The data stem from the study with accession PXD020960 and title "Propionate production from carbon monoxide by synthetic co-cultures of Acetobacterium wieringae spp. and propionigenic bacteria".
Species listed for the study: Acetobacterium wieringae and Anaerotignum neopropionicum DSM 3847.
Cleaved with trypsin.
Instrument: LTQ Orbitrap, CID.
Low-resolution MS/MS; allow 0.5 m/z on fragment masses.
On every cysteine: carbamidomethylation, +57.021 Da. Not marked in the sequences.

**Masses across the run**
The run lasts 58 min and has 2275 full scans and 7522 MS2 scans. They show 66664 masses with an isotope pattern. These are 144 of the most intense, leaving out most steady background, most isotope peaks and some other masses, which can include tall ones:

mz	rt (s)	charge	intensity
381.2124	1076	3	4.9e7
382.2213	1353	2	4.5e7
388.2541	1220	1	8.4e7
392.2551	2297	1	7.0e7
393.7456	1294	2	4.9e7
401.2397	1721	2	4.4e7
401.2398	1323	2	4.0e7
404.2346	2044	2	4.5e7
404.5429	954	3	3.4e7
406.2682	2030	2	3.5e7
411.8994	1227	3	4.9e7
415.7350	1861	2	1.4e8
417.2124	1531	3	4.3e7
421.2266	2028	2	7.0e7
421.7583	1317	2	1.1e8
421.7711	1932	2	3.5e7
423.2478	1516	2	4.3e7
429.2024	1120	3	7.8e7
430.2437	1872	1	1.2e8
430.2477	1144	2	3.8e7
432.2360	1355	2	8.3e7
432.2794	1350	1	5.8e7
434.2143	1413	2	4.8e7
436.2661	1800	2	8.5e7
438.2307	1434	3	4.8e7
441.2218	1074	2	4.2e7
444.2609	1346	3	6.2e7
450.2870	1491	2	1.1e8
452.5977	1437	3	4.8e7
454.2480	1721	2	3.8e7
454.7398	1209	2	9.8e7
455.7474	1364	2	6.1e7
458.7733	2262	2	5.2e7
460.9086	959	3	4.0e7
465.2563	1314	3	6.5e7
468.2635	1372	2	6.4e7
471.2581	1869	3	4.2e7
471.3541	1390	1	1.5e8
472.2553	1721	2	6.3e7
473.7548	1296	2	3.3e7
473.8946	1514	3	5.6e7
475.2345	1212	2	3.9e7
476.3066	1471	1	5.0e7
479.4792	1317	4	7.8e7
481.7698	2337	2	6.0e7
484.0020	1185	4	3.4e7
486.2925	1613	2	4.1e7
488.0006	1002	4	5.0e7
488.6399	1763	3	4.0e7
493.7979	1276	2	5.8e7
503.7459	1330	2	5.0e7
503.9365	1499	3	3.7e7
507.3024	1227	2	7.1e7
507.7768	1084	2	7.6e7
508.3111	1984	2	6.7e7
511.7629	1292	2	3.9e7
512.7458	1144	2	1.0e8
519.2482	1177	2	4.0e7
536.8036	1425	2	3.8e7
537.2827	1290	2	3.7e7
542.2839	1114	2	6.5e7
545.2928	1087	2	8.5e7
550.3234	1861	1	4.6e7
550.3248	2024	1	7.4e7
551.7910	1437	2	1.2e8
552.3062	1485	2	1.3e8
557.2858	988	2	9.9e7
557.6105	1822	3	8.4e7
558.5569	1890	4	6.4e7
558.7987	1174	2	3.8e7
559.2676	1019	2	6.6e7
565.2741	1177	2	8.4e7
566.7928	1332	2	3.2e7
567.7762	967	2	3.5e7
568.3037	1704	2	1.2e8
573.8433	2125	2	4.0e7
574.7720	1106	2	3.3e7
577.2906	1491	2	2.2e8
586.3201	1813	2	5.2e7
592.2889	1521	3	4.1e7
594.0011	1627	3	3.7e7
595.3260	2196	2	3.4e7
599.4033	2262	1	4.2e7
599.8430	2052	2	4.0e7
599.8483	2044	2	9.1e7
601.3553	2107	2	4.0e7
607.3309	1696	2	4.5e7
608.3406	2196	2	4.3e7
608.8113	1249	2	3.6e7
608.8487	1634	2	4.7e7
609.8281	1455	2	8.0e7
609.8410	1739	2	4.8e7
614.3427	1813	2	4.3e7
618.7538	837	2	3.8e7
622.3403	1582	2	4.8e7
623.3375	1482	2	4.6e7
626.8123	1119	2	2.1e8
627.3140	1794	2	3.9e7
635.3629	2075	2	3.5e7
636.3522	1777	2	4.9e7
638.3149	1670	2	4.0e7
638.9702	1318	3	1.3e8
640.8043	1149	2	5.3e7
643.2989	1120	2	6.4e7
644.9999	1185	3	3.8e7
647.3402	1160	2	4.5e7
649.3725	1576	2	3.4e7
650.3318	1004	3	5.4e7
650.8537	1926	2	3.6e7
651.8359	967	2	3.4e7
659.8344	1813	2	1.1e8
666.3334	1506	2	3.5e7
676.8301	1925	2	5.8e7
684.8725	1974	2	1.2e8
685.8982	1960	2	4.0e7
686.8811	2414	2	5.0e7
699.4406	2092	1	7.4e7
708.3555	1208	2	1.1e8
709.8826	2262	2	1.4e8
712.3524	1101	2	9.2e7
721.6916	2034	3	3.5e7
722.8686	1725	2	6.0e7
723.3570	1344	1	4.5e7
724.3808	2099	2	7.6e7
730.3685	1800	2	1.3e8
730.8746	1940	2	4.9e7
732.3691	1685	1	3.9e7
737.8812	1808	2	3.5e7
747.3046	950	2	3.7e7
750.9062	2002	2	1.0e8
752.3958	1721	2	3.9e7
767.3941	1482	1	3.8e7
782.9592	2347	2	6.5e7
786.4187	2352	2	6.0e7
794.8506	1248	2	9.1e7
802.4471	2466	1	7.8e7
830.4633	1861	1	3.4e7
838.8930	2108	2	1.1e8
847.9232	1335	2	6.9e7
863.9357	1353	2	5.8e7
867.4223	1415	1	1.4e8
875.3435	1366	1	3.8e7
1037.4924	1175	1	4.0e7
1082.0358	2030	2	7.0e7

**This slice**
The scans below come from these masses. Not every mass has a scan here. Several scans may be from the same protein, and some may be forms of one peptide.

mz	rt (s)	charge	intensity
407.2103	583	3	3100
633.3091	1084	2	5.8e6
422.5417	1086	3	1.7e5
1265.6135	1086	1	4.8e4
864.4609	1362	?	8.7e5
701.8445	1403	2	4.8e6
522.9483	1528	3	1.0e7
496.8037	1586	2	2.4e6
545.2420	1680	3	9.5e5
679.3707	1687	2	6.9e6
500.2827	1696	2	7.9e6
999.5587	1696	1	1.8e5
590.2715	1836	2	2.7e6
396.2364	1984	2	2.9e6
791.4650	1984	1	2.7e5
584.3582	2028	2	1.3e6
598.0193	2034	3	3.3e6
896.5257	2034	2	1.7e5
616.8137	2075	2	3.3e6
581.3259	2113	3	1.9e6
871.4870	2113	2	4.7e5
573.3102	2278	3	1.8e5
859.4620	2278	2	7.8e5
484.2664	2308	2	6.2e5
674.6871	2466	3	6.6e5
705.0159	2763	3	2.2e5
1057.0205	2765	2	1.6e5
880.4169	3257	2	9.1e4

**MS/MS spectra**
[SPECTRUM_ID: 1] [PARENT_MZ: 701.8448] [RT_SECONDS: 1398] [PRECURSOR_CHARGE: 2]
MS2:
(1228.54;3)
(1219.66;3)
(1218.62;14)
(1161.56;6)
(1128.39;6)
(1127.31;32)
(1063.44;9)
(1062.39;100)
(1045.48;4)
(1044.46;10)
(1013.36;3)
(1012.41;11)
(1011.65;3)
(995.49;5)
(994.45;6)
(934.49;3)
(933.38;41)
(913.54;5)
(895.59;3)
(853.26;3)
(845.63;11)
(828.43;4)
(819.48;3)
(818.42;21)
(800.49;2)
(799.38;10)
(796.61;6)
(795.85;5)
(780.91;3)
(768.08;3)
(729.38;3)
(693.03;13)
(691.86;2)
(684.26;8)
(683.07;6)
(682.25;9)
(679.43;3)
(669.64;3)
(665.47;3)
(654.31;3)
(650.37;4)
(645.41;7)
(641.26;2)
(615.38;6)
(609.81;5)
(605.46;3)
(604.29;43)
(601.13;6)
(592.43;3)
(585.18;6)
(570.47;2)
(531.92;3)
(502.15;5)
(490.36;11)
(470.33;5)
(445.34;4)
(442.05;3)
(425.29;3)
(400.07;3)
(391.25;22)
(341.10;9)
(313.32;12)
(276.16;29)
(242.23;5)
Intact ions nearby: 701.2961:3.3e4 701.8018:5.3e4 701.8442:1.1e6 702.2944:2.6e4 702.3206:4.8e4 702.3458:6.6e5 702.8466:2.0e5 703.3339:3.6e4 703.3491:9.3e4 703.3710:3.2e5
Peak labels: y2 = 276.16 | y3 = 391.25 | y4 = 490.36 | y5 = 604.29 | y7 = 818.42 | y8 = 933.38 | y9 = 1062.39 | y9^2 = 531.92 | y10 = 1161.56 | y11 = 1218.62 | y11^2 = 609.81 | y12^2 = 645.41 | b3 = 242.23 | b4 = 341.10 | b5 = 470.33 | b6 = 585.18 | b8 = 799.38 | b9 = 913.54 | b10 = 1012.41 | b11 = 1127.31 | b12 = 1228.54 | y9-H2O = 1044.46 | b7-H2O = 682.25 | b10-H2O = 994.45 | a4 = 313.32 | precursor-H2O^2 = 693.03 | y5 13C = 605.46 | y7 13C = 819.48 | y8 13C = 934.49 | b10 13C = 1013.36 | y9 13C = 1063.44 | b11 13C = 1128.39 | y11 13C = 1219.66
Assignment: LAGVEDDVNVDTR (confidence 99%)
Source protein: Class II fructose-1,6-bisphosphate aldolase (fba_2, A0A1F2PFC1, Acetobacterium wieringae)

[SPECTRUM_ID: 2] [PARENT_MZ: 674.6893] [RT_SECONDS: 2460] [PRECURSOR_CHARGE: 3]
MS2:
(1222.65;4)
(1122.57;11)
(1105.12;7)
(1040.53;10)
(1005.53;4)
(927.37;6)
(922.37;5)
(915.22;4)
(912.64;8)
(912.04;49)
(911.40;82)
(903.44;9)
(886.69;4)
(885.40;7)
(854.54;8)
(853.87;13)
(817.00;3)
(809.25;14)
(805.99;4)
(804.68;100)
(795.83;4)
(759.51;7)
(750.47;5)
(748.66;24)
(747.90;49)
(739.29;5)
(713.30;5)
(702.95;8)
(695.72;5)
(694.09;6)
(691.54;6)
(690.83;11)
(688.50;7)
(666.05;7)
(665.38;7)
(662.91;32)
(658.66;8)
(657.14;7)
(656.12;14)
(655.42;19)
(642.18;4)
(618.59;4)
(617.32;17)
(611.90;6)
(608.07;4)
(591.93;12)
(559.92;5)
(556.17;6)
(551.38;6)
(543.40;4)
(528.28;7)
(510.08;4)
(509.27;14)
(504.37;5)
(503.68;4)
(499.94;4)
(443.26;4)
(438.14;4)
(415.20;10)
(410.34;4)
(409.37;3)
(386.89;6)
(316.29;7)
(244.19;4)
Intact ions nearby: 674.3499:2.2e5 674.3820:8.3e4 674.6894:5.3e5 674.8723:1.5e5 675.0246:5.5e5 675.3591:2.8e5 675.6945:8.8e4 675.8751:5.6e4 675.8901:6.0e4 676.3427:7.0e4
Peak labels: y8 = 854.54 | y12 = 1222.65 | y12^2 = 611.90 | y13^2 = 655.42 | y14^2 = 690.83 | y15^2 = 747.90 | y16^2 = 804.68 | y17^2 = 853.87 | y18^2 = 911.40 | b3 = 316.29 | b4 = 415.20 | b5 = 528.28 | b16^2 = 817.00 | y2-H2O = 244.19 | y5-H2O = 509.27 | y5-H2O 13C = 510.08
Assignment: SLDVLNASPLASDVIHAGDK (confidence 99%)
Source protein: Ktr system potassium uptake protein A (ktrA, A0A1F2PH29, Acetobacterium wieringae)

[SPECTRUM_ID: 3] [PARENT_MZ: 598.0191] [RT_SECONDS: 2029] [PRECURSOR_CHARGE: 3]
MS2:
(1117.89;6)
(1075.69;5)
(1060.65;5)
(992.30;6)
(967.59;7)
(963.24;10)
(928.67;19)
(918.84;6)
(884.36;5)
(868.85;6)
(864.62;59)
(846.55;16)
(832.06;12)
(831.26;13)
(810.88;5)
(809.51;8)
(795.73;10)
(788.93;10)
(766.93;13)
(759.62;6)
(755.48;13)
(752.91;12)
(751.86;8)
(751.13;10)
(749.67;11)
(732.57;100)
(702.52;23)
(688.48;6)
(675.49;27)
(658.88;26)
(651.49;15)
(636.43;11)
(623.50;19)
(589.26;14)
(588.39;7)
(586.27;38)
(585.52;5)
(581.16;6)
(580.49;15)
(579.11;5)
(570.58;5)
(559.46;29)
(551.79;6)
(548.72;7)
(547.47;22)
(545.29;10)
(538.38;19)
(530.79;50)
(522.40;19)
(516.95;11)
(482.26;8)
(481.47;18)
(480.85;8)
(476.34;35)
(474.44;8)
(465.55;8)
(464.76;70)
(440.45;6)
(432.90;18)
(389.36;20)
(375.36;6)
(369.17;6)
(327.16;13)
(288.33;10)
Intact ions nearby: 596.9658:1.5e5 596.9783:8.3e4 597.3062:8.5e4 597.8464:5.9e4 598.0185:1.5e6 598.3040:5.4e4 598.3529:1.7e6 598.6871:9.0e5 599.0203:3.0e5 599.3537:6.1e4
Peak labels: y2 = 288.33 | y3 = 389.36 | y4 = 476.34 | y5 = 547.47 | y7 = 675.49 | y8 = 732.57 | y10 = 928.67 | y10^2 = 464.76 | y12^2 = 579.11 | b6 = 636.43 | b7 = 749.67 | b7^2 = 375.36 | b8 = 864.62 | b8^2 = 432.90 | b9^2 = 481.47 | b10 = 1060.65 | b10^2 = 530.79 | b11 = 1117.89 | b11^2 = 559.46 | b13^2 = 623.50 | b14^2 = 658.88 | b15^2 = 702.52 | b16^2 = 752.91 | b17^2 = 809.51 | y17-H2O^2 = 831.26 | b8-H2O = 846.55
Assignment: LGRPVILDPVGAGASTLR (confidence 99%)
Source protein: Hydroxyethylthiazole kinase (thiM, A0A5D0WJQ8, Acetobacterium wieringae)

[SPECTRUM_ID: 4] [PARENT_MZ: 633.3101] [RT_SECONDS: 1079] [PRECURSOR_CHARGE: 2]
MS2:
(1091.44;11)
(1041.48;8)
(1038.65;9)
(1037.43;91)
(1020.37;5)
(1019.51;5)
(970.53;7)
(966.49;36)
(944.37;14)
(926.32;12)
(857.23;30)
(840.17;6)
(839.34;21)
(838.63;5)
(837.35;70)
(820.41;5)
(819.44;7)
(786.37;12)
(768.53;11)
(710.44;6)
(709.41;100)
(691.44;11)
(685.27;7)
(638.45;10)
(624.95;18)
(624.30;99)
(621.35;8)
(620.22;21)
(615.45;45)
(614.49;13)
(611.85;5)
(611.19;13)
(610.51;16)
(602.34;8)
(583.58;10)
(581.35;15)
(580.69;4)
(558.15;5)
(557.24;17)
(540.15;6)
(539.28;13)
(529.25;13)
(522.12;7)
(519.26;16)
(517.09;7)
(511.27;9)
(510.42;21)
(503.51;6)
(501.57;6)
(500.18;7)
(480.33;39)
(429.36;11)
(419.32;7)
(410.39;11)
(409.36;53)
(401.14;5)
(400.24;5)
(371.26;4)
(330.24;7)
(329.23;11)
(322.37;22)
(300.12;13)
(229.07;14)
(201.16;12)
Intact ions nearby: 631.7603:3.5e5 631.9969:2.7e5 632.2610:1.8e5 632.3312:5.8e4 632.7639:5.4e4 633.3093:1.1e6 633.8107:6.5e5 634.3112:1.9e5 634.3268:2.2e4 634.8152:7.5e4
Peak labels: y2 = 322.37 | y3 = 409.36 | y4 = 480.33 | y5 = 581.35 | y6 = 638.45 | y7 = 709.41 | y8 = 837.35 | y8^2 = 419.32 | y9 = 966.49 | y10 = 1037.43 | y10^2 = 519.26 | b2 = 229.07 | b3 = 300.12 | b4 = 429.36 | b5 = 557.24 | b7 = 685.27 | b8 = 786.37 | b9 = 857.23 | b10 = 944.37 | b11 = 1091.44 | y6-H2O = 620.22 | y8-H2O = 819.44 | y10-H2O = 1019.51 | y10-NH3 = 1020.37 | y10-H2O^2 = 510.42 | b5-H2O = 539.28 | b6-NH3 = 611.19 | b9-H2O = 839.34 | b10-H2O = 926.32 | a2 = 201.16 | a5 = 529.25 | precursor-H2O^2 = 624.30 | y3 13C = 410.39 | b5 13C = 558.15 | y6-H2O 13C = 621.35 | y7 13C = 710.44 | b9-H2O 13C = 840.17
Assignment: VEAEQAGTASFR (confidence 99%)
Source protein: Hydroxyethylthiazole kinase (thiM, A0A5D0WJQ8, Acetobacterium wieringae)

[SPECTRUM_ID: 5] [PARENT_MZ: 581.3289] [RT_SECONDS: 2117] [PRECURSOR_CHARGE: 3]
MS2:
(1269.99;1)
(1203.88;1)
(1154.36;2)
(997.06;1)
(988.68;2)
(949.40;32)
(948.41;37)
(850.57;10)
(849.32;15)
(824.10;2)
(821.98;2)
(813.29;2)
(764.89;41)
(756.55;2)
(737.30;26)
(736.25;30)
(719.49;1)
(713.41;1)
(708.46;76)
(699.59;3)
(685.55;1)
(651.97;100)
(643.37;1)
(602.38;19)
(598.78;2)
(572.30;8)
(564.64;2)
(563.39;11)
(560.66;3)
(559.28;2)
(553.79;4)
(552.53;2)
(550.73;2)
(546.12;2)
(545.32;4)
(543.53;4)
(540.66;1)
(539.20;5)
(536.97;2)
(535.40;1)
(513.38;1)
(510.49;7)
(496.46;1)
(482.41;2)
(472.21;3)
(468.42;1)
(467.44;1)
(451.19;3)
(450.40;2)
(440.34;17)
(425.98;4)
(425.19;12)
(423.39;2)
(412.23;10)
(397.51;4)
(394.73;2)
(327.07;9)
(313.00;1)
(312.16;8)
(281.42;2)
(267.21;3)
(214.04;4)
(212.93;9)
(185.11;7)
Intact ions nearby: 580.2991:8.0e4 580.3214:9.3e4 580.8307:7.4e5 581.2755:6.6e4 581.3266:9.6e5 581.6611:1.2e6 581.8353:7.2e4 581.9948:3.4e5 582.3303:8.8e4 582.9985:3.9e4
Peak labels: y10^2 = 545.32 | y11^2 = 602.38 | y12^2 = 651.97 | y13^2 = 708.46 | y14^2 = 764.89 | y14^3 = 510.49 | y15^3 = 543.53 | b4 = 327.07 | b5 = 440.34 | b6 = 539.20 | a5 = 412.23
Assignment: GGVLIVNSDLAALKEDK (confidence 90%)
Source protein: Pyruvate synthase subunit PorC (porC_2, A0A136WE18, Anaerotignum neopropionicum)

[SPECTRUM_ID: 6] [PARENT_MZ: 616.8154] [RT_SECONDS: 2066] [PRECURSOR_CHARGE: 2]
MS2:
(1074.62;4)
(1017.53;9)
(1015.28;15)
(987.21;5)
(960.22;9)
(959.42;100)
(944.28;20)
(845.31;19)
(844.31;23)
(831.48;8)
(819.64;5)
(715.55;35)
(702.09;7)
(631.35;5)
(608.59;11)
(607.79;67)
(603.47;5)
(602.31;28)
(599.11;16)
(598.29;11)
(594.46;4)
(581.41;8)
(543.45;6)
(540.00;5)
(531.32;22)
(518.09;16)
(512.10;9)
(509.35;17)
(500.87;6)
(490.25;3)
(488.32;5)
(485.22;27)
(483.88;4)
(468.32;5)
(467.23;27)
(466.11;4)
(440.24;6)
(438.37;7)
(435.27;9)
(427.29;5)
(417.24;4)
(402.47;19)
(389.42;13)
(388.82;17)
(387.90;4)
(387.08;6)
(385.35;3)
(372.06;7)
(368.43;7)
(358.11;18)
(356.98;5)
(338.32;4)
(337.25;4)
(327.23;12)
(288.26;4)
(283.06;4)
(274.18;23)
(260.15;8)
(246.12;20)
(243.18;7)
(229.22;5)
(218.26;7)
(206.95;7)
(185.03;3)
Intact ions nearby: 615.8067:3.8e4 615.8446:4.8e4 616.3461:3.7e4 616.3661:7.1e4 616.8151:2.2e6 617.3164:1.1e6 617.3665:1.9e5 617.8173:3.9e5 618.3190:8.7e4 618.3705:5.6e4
Peak labels: y2 = 218.26 | y5 = 531.32 | y6 = 602.31 | y7 = 715.55 | y7^2 = 358.11 | y8 = 844.31 | y9 = 959.42 | b2 = 274.18 | b4 = 518.09 | b5 = 631.35 | b6 = 702.09 | b7 = 831.48 | b8 = 944.28 | b9 = 1015.28 | a2 = 246.12 | a4 = 490.25 | precursor-H2O^2 = 607.79 | y6 13C = 603.47
Assignment: CLDELAEIAAK (confidence 99%)
Source protein: Flavodoxin family protein (FXB42_04840, A0A5D0WSG0, Acetobacterium wieringae)

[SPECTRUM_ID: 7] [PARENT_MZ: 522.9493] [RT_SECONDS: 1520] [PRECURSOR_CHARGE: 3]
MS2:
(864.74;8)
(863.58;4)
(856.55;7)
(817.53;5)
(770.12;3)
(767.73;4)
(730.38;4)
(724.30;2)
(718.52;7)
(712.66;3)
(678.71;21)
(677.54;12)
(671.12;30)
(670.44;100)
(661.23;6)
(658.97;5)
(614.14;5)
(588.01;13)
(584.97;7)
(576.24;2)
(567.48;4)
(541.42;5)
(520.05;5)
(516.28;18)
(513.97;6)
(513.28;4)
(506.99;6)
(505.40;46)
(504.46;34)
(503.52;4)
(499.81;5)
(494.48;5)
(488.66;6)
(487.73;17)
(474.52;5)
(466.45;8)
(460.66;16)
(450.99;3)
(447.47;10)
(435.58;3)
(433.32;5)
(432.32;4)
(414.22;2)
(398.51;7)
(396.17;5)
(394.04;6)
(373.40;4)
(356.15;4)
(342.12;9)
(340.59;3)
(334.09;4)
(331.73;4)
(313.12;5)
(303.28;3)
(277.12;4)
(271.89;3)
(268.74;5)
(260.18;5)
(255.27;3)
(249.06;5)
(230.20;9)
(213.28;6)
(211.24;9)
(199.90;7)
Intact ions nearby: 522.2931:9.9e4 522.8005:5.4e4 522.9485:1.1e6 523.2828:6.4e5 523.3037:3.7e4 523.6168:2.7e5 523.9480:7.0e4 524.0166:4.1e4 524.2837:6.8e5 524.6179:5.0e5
Peak labels: no ion series assigned
Assignment: no reliable match

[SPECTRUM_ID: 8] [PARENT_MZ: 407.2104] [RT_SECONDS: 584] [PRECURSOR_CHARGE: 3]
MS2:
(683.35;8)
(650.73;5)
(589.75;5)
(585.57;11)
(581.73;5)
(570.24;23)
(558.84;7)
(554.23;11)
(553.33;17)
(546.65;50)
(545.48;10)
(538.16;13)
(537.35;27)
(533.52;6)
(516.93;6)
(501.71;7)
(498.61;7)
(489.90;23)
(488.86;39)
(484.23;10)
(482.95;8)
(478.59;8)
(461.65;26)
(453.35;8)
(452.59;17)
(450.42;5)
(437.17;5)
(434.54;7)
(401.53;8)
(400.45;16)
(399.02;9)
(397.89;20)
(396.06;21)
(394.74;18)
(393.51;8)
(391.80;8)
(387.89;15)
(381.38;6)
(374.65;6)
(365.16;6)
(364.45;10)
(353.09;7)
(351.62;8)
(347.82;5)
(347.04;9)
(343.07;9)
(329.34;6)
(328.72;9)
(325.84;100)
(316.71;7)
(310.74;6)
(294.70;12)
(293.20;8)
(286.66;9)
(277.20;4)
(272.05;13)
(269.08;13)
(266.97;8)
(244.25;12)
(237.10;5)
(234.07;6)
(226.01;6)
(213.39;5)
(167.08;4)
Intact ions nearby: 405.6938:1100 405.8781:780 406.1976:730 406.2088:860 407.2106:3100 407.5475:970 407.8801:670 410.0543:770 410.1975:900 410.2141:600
Peak labels: y2 = 272.05 | y3 = 400.45 | y4 = 537.35 | y5^2 = 325.84 | y8^2 = 488.86 | y9^2 = 546.65 | b2 = 244.25 | b5 = 570.24 | b6 = 683.35
Assignment: KDPNDIHQPR (confidence 85%)
Source protein: Low specificity L-threonine aldolase (ltaE, A0A136WB25, Anaerotignum neopropionicum)

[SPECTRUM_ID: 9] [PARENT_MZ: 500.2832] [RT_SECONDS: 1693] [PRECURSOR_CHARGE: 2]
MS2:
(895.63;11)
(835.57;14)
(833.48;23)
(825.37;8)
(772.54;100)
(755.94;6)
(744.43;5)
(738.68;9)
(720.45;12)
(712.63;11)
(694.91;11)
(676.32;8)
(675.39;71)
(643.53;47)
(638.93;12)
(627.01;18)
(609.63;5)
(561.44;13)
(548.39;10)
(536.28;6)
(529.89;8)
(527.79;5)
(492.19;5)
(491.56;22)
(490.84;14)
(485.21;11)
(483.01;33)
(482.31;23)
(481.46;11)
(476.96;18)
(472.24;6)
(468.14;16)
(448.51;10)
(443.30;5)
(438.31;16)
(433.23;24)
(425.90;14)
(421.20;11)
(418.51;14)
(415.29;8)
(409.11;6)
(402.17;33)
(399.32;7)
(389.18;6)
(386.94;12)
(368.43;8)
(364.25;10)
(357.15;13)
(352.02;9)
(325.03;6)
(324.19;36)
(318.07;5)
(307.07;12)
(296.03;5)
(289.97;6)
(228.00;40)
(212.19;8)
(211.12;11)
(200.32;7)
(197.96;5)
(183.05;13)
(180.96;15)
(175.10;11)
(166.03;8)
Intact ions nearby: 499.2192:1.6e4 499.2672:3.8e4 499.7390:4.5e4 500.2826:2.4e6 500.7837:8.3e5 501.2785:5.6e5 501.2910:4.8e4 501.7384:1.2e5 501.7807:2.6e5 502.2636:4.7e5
Peak labels: y1 = 175.10 | y3 = 402.17 | y5 = 643.53 | y6 = 772.54 | y6^2 = 386.94 | y7^2 = 443.30 | b2 = 228.00 | b3 = 357.15 | b4 = 485.21 | b7 = 825.37 | b2-NH3 = 211.12 | b4-NH3 = 468.14 | precursor-H2O^2 = 491.56
Assignment: NLEQLNLR (confidence 95%)
Source protein: Ktr system potassium uptake protein A (ktrA, A0A1F2PH29, Acetobacterium wieringae)

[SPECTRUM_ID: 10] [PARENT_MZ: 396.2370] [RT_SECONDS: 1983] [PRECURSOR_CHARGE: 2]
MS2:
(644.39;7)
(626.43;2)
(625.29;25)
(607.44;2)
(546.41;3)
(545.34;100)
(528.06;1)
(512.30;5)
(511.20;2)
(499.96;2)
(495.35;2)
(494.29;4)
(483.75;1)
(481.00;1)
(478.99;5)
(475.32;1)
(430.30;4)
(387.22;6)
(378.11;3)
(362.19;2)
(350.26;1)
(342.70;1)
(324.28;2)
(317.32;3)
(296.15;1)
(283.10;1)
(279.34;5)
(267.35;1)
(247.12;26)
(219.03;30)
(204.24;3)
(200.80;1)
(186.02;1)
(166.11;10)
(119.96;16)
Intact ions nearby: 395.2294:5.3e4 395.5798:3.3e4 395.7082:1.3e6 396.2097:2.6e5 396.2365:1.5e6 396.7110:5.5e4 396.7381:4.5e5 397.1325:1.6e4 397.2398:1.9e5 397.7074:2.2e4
Peak labels: y2 = 204.24 | y3 = 317.32 | y4 = 430.30 | y5 = 545.34 | y6 = 644.39 | b2 = 247.12 | a2 = 219.03 | precursor-H2O^2 = 387.22 | y5 13C = 546.41
Assignment: FVDILGK (confidence 99%)
Source protein: Pyruvate synthase subunit PorC (porC_2, A0A136WE18, Anaerotignum neopropionicum)

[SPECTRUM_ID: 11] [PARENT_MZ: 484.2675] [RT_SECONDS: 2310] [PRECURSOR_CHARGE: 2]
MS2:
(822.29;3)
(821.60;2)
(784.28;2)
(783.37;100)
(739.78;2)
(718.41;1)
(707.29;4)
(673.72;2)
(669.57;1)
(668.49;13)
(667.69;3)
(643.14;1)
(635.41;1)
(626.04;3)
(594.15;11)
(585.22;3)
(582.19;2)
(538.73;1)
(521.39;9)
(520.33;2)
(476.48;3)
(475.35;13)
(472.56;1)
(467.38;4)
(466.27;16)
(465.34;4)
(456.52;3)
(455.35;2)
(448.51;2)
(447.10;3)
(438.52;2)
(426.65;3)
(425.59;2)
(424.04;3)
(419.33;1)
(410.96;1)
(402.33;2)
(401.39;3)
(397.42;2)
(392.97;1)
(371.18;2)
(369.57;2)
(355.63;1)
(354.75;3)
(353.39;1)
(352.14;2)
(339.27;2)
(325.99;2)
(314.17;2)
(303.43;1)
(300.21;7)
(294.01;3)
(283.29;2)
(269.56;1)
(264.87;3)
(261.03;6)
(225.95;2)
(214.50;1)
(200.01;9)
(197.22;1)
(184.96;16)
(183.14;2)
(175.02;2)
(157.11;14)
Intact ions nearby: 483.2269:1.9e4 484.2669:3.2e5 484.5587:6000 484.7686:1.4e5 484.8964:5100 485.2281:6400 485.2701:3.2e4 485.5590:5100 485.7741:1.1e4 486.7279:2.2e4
Peak labels: y2 = 261.03 | y4 = 521.39 | y5 = 668.49 | y6 = 783.37 | b2 = 184.96 | b3 = 300.21 | b4 = 447.10 | b5 = 594.15 | b6 = 707.29 | a2 = 157.11 | precursor-H2O^2 = 475.35 | y5 13C = 669.57 | y6 13C = 784.28
Assignment: AIDFFINK (confidence 99%)
Source protein: Flavodoxin family protein (FXB42_04840, A0A5D0WSG0, Acetobacterium wieringae)

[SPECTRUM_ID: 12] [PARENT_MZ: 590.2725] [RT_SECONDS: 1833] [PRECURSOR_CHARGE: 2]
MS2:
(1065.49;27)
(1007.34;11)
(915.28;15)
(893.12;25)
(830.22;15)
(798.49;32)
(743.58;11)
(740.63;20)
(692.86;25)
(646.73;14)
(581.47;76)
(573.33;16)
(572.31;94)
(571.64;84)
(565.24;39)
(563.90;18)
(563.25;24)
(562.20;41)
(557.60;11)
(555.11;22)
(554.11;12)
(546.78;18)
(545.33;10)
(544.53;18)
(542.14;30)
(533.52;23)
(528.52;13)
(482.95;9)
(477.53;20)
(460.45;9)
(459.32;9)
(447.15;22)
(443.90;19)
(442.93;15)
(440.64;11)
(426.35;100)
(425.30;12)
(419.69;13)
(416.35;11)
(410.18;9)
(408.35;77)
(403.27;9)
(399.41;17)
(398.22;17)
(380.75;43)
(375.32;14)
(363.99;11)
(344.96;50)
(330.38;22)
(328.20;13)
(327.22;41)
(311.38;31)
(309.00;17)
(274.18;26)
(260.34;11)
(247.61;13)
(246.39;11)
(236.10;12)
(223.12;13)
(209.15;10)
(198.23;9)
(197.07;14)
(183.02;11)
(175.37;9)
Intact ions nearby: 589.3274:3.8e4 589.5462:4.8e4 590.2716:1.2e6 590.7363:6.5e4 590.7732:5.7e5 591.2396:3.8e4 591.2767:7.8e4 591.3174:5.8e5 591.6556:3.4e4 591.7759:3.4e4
Peak labels: no ion series assigned
Assignment: none found

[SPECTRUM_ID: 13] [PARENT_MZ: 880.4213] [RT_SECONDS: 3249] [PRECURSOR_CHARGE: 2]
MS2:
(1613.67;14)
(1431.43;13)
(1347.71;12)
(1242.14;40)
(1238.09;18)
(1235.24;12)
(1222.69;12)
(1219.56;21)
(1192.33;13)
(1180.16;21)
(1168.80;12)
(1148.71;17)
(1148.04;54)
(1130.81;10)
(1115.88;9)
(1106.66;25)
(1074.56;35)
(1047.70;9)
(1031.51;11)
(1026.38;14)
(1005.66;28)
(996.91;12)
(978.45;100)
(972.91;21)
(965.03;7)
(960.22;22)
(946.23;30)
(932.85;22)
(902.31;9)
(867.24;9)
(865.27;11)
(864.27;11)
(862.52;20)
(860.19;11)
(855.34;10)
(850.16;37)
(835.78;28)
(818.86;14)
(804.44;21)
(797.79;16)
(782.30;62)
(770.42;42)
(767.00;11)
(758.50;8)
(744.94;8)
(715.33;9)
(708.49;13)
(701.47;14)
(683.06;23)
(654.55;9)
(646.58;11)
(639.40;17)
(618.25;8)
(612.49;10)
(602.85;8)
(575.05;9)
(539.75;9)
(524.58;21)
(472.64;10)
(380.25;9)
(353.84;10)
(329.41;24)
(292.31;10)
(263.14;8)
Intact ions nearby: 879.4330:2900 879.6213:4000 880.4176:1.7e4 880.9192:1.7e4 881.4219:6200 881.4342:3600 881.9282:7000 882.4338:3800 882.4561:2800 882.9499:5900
Peak labels: y2 = 329.41 | y5 = 612.49 | y7 = 782.30 | b5 = 639.40 | b8 = 978.45 | b10 = 1148.71
Assignment: M(+15.99)ESCDLLIVASPVYF (confidence 99%)
Source protein: Flavodoxin family protein (FXB42_04840, A0A5D0WSG0, Acetobacterium wieringae)

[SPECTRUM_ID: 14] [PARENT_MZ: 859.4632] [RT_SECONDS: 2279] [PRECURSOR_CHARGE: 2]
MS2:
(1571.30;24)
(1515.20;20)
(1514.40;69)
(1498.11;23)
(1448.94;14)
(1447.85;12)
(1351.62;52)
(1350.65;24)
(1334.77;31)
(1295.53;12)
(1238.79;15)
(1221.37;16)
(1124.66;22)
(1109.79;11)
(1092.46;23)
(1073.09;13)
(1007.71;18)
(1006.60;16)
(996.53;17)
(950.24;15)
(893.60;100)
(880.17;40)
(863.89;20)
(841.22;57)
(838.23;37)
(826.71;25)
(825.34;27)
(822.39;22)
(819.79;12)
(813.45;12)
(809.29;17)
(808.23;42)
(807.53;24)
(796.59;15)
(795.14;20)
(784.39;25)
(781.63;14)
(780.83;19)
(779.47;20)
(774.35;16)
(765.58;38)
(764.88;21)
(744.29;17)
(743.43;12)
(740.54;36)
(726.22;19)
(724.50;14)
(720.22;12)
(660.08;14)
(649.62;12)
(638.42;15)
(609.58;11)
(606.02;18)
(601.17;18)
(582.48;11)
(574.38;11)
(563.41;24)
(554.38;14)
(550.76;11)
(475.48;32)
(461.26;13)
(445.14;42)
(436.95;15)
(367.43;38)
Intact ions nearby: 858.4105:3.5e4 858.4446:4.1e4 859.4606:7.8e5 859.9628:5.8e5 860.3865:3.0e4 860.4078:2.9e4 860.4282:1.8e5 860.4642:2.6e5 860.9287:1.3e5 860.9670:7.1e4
Peak labels: y3 = 367.43 | y8 = 893.60 | y9 = 1006.60 | y12 = 1334.77 | y13 = 1448.94 | y14^2 = 774.35 | b8 = 825.34 | b12 = 1238.79 | b13 = 1351.62 | y14-H2O^2 = 765.58 | b8-H2O = 807.53 | b11-NH3 = 1092.46
Assignment: GIVNAQELGINEIYGK (confidence 98%)
Source protein: Ktr system potassium uptake protein A (ktrA, A0A1F2PH29, Acetobacterium wieringae)

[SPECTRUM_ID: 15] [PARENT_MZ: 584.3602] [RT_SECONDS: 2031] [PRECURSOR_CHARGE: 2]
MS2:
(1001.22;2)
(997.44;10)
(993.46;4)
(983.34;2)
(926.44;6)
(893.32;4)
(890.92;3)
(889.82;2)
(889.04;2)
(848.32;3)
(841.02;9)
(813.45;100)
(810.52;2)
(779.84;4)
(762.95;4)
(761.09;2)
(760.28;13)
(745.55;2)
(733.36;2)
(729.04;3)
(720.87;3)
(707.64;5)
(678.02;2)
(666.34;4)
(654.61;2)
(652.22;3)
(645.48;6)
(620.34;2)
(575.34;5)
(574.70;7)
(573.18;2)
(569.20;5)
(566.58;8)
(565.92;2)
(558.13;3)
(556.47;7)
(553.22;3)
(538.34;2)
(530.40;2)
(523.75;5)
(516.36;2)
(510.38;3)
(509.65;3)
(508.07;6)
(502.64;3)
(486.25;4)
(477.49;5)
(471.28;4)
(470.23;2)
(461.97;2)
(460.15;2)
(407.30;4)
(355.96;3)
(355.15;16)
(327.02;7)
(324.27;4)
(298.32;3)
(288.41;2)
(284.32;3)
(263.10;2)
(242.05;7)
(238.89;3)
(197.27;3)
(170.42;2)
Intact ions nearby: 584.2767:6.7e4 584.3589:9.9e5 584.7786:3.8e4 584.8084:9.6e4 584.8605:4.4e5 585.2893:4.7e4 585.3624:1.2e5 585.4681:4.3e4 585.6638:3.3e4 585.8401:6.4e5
Peak labels: y9 = 813.45 | y10 = 926.44 | y11 = 997.44 | b3 = 242.05 | b4 = 355.15 | b6 = 553.22 | b7 = 666.34 | b4 13C = 355.96
Assignment: AVAIPTIGIGAGK (confidence 95%)
Source protein: 3-methyl-2-oxobutanoate hydroxymethyltransferase (panB, A0A136WE07, Anaerotignum neopropionicum)

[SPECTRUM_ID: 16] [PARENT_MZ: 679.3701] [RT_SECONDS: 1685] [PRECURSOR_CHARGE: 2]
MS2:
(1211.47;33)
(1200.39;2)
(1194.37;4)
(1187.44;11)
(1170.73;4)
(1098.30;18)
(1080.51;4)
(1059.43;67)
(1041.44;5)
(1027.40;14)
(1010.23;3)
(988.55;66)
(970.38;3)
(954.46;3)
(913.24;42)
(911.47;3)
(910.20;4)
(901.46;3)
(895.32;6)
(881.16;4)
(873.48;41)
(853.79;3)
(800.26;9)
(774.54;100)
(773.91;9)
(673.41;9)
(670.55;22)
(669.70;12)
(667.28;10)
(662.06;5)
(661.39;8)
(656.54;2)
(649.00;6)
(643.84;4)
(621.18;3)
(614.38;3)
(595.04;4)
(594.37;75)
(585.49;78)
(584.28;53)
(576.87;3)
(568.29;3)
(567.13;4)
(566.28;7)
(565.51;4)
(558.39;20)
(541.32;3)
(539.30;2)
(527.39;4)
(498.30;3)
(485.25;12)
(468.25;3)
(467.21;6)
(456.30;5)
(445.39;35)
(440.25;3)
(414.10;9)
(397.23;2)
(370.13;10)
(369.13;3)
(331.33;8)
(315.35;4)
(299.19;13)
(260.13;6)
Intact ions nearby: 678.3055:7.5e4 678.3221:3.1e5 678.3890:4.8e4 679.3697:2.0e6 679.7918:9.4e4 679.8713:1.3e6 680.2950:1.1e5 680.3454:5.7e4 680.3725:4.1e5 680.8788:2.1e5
Peak labels: y2 = 260.13 | y3 = 331.33 | y4 = 445.39 | y5 = 558.39 | y6 = 673.41 | y7 = 774.54 | y8 = 873.48 | y9 = 988.55 | y10 = 1059.43 | y11 = 1187.44 | y11^2 = 594.37 | y12^2 = 643.84 | b3 = 299.19 | b4 = 370.13 | b5 = 485.25 | b6 = 584.28 | b8 = 800.26 | b9 = 913.24 | b10 = 1027.40 | b11 = 1098.30 | b12 = 1211.47 | y5-NH3 = 541.32 | y9-H2O = 970.38 | y10-H2O = 1041.44 | y11-H2O^2 = 585.49 | b5-H2O = 467.21 | b6-H2O = 566.28 | b7-H2O = 667.28 | b9-H2O = 895.32 | b11-H2O = 1080.51 | precursor-H2O^2 = 670.55
Assignment: AVQADVTDINALK (confidence 99%)
Source protein: Ktr system potassium uptake protein A (ktrA, A0A1F2PH29, Acetobacterium wieringae)

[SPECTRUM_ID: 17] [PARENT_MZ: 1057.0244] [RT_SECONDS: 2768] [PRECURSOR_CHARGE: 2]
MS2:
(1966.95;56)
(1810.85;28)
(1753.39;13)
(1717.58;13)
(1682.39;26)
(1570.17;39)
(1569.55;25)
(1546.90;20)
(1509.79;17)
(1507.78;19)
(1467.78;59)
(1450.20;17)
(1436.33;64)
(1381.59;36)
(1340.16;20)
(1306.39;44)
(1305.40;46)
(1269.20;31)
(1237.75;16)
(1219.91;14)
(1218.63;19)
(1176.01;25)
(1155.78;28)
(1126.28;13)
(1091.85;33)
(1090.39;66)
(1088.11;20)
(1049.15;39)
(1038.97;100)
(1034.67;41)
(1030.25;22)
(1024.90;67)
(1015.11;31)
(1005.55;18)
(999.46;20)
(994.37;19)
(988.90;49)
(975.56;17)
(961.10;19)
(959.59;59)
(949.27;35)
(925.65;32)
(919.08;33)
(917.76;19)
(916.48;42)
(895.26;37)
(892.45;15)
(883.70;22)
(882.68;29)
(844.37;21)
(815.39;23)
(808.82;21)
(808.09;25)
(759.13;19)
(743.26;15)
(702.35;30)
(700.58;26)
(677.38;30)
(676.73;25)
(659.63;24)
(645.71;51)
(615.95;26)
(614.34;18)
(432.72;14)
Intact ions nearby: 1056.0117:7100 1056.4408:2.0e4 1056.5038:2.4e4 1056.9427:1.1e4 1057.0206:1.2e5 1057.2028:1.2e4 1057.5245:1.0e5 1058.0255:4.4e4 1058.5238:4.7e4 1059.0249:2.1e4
Peak labels: y9 = 844.37 | y10 = 959.59 | y11 = 1090.39 | y12 = 1218.63 | y13 = 1305.40 | y14 = 1436.33 | y15 = 1507.78 | b6 = 677.38 | b7 = 808.09 | b8 = 895.26 | b14 = 1569.55 | b17 = 1810.85 | b19 = 1966.95 | b9-H2O = 1005.55 | y13 13C = 1306.39
Assignment: TYLIDAMSQMDAQTLAGGVK (confidence 99%)
Source protein: Hydroxyethylthiazole kinase (thiM, A0A5D0WJQ8, Acetobacterium wieringae)

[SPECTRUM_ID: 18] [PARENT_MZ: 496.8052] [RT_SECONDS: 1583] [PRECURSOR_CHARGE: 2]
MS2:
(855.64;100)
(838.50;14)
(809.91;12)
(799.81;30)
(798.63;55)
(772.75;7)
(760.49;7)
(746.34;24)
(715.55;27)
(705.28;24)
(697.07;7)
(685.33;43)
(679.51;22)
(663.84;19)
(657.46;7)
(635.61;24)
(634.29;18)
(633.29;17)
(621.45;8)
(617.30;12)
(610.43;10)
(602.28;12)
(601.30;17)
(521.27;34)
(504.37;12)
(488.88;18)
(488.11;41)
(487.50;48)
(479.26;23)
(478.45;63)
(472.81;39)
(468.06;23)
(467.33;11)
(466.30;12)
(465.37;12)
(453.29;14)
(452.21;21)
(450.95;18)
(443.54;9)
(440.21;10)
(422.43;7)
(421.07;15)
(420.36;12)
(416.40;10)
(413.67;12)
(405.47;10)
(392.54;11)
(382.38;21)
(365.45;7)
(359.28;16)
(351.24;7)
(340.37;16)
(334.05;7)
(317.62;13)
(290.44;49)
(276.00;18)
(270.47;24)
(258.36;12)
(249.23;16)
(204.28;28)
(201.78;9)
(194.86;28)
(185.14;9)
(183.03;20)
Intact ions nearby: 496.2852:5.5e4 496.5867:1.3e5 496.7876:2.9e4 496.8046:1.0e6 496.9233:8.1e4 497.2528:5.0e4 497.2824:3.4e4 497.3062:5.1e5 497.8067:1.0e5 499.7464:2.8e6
Peak labels: y3 = 359.28 | y6 = 685.33 | y7 = 798.63 | y8 = 855.64 | b4 = 422.43 | b5 = 521.27 | b6 = 634.29 | b7 = 705.28 | b6-NH3 = 617.30 | precursor-H2O^2 = 487.50 | y7 13C = 799.81
Assignment: HGLNVIAIR (confidence 99%)
Source protein: Ktr system potassium uptake protein A (ktrA, A0A1F2PH29, Acetobacterium wieringae)

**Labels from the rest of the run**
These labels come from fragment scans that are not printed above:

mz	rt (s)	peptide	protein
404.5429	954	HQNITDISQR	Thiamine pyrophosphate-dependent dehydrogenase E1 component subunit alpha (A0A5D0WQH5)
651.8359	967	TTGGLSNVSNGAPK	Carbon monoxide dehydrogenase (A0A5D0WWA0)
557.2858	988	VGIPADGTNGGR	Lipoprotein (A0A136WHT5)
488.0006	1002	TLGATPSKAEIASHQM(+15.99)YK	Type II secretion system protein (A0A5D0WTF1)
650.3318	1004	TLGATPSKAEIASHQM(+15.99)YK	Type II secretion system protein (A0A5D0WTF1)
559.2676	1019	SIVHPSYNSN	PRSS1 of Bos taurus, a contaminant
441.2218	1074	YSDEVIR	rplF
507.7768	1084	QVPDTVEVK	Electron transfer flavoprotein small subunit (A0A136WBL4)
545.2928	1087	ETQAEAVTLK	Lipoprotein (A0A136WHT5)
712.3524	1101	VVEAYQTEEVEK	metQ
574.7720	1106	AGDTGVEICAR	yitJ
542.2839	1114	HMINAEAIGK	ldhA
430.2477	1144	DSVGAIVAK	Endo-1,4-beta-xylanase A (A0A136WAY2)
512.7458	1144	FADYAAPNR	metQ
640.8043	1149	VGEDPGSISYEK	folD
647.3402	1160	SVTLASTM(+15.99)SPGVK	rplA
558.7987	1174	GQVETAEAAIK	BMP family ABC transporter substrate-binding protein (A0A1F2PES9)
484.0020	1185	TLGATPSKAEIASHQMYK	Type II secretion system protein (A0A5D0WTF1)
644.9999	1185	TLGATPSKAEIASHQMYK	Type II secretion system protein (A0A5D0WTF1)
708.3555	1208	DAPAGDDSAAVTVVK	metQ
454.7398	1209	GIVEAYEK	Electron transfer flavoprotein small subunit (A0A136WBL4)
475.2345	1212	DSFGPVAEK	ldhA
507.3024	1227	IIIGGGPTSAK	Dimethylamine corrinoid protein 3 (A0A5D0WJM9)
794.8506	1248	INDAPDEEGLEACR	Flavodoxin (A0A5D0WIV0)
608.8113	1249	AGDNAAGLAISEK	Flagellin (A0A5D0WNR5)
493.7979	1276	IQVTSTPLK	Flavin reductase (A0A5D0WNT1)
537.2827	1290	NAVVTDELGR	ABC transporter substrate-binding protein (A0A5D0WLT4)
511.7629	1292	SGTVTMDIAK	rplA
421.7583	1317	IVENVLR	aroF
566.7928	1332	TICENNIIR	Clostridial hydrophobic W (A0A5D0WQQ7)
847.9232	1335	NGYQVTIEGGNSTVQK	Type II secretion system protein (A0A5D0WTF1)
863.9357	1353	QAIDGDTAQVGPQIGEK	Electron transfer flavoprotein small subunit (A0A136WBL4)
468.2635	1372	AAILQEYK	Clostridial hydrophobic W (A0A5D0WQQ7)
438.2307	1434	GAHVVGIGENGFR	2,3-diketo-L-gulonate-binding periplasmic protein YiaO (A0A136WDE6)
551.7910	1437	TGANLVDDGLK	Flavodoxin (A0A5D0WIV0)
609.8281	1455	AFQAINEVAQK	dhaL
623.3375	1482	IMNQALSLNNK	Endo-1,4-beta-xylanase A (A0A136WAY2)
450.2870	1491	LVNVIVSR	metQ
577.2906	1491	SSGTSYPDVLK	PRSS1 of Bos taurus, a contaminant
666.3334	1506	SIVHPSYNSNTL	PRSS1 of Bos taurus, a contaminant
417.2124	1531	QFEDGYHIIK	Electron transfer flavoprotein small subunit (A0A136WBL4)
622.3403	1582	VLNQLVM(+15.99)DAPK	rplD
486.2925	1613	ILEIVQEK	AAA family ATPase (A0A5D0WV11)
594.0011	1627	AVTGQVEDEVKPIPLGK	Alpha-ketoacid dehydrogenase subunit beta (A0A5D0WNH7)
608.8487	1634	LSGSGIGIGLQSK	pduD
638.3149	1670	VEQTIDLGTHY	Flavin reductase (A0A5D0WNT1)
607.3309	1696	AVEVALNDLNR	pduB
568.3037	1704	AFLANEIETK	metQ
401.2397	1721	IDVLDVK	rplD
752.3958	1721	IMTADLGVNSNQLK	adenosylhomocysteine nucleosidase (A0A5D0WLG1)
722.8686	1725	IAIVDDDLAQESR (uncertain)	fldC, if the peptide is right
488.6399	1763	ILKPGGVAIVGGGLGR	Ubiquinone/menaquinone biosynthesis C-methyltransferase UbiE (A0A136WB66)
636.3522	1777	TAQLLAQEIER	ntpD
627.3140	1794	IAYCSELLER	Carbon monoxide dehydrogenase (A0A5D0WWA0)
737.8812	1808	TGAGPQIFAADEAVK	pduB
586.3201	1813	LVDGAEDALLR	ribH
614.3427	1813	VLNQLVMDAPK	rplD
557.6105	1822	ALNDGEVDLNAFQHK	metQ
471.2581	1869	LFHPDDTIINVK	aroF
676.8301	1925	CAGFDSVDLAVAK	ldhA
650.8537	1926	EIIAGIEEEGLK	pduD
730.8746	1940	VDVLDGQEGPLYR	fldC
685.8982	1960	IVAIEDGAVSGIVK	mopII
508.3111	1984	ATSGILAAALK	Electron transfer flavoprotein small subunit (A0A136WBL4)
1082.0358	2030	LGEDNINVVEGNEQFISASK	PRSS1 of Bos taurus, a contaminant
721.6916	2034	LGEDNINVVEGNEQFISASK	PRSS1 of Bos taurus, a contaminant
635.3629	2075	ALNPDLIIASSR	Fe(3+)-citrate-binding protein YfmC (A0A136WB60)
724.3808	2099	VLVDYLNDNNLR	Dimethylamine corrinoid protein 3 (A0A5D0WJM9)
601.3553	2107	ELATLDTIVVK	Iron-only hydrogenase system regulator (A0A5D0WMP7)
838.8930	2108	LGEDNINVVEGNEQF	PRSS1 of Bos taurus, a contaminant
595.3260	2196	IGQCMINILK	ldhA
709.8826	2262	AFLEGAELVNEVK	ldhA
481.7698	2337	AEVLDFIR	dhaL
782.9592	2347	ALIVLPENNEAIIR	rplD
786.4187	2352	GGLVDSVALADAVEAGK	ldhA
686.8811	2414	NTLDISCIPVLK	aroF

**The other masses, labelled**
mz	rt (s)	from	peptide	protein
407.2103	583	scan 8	KDPNDIHQPR	ltaE
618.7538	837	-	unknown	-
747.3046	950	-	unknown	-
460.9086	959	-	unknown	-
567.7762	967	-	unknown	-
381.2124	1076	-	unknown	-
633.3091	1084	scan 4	VEAEQAGTASFR	thiM
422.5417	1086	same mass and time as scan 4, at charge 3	VEAEQAGTASFR	thiM
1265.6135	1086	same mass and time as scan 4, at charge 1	VEAEQAGTASFR	thiM
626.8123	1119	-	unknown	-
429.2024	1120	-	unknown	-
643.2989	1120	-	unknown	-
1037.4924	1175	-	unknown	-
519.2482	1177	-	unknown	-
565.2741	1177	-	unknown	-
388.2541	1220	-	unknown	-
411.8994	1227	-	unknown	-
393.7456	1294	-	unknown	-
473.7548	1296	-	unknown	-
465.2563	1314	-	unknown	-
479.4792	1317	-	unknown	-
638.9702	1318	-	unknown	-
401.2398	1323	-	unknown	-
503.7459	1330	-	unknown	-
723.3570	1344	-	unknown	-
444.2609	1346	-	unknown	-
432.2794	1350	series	probably an ethoxylated polymer, in a series with steps of C2H4O	-
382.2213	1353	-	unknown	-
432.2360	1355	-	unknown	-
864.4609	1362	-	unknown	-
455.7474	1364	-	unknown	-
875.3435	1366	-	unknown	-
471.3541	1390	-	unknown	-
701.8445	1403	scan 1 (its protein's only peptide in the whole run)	LAGVEDDVNVDTR	Class II fructose-1,6-bisphosphate aldolase (A0A1F2PFC1) (rests on one peptide)
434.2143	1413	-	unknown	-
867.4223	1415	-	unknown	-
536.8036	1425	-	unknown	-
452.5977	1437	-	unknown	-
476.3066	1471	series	probably an ethoxylated polymer, in a series with steps of C2H4O	-
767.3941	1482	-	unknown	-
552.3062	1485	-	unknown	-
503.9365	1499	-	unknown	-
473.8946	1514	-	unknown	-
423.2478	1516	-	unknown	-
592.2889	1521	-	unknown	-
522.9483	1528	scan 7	unknown	-
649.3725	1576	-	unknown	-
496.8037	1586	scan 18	HGLNVIAIR	ktrA
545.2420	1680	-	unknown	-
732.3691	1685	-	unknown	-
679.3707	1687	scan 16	AVQADVTDINALK	ktrA
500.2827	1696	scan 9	NLEQLNLR	ktrA
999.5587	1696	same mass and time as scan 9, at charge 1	NLEQLNLR	ktrA
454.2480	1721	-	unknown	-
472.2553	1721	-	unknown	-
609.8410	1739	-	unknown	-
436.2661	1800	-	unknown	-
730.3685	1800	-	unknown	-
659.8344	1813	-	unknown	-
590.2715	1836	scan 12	unknown	-
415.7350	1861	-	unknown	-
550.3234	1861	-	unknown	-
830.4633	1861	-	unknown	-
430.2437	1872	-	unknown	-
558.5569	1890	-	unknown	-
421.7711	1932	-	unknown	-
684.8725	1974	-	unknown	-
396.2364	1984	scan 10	FVDILGK	Pyruvate synthase subunit PorC (A0A136WE18)
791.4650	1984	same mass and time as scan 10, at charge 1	FVDILGK	Pyruvate synthase subunit PorC (A0A136WE18)
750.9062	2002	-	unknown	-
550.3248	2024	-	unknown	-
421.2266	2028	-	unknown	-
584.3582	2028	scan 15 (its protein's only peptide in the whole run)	AVAIPTIGIGAGK	panB (rests on one peptide)
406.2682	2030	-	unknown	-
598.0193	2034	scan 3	LGRPVILDPVGAGASTLR	thiM
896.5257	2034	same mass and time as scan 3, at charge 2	LGRPVILDPVGAGASTLR	thiM
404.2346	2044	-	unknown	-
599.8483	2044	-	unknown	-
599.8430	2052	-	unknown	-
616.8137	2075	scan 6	CLDELAEIAAK	Flavodoxin family protein (A0A5D0WSG0)
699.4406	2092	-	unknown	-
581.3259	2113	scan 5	GGVLIVNSDLAALKEDK	Pyruvate synthase subunit PorC (A0A136WE18)
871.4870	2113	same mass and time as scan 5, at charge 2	GGVLIVNSDLAALKEDK	Pyruvate synthase subunit PorC (A0A136WE18)
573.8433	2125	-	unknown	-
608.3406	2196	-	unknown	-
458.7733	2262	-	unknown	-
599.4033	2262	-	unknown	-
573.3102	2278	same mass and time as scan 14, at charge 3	GIVNAQELGINEIYGK	ktrA
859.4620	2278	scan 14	GIVNAQELGINEIYGK	ktrA
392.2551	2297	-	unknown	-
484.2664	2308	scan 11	AIDFFINK	Flavodoxin family protein (A0A5D0WSG0)
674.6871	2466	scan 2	SLDVLNASPLASDVIHAGDK	ktrA
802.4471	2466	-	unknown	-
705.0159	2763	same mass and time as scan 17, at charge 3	TYLIDAMSQMDAQTLAGGVK	thiM
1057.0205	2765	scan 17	TYLIDAMSQMDAQTLAGGVK	thiM
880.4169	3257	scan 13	M(+15.99)ESCDLLIVASPVYF	Flavodoxin family protein (A0A5D0WSG0)

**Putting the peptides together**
- Scans 2, 9, 14, 16 and 18: 5 peptides of Ktr system potassium uptake protein A (ktrA, A0A1F2PH29, Acetobacterium wieringae). These scans cover residues 49-61, 85-100, 163-170 and 173-201 of its 222 residues.
- Scans 3, 4 and 17: 3 peptides of Hydroxyethylthiazole kinase (thiM, A0A5D0WJQ8, Acetobacterium wieringae). These scans cover residues 83-100 and 239-270 of its 274 residues.
- Scans 5 and 10: 2 peptides of Pyruvate synthase subunit PorC (porC_2, A0A136WE18, Anaerotignum neopropionicum). These scans cover residues 83-106 of its 184 residues.
- Scans 6, 11 and 13: 3 peptides of Flavodoxin family protein (FXB42_04840, A0A5D0WSG0, Acetobacterium wieringae). These scans cover residues 19-26, 72-86 and 170-180 of its 188 residues.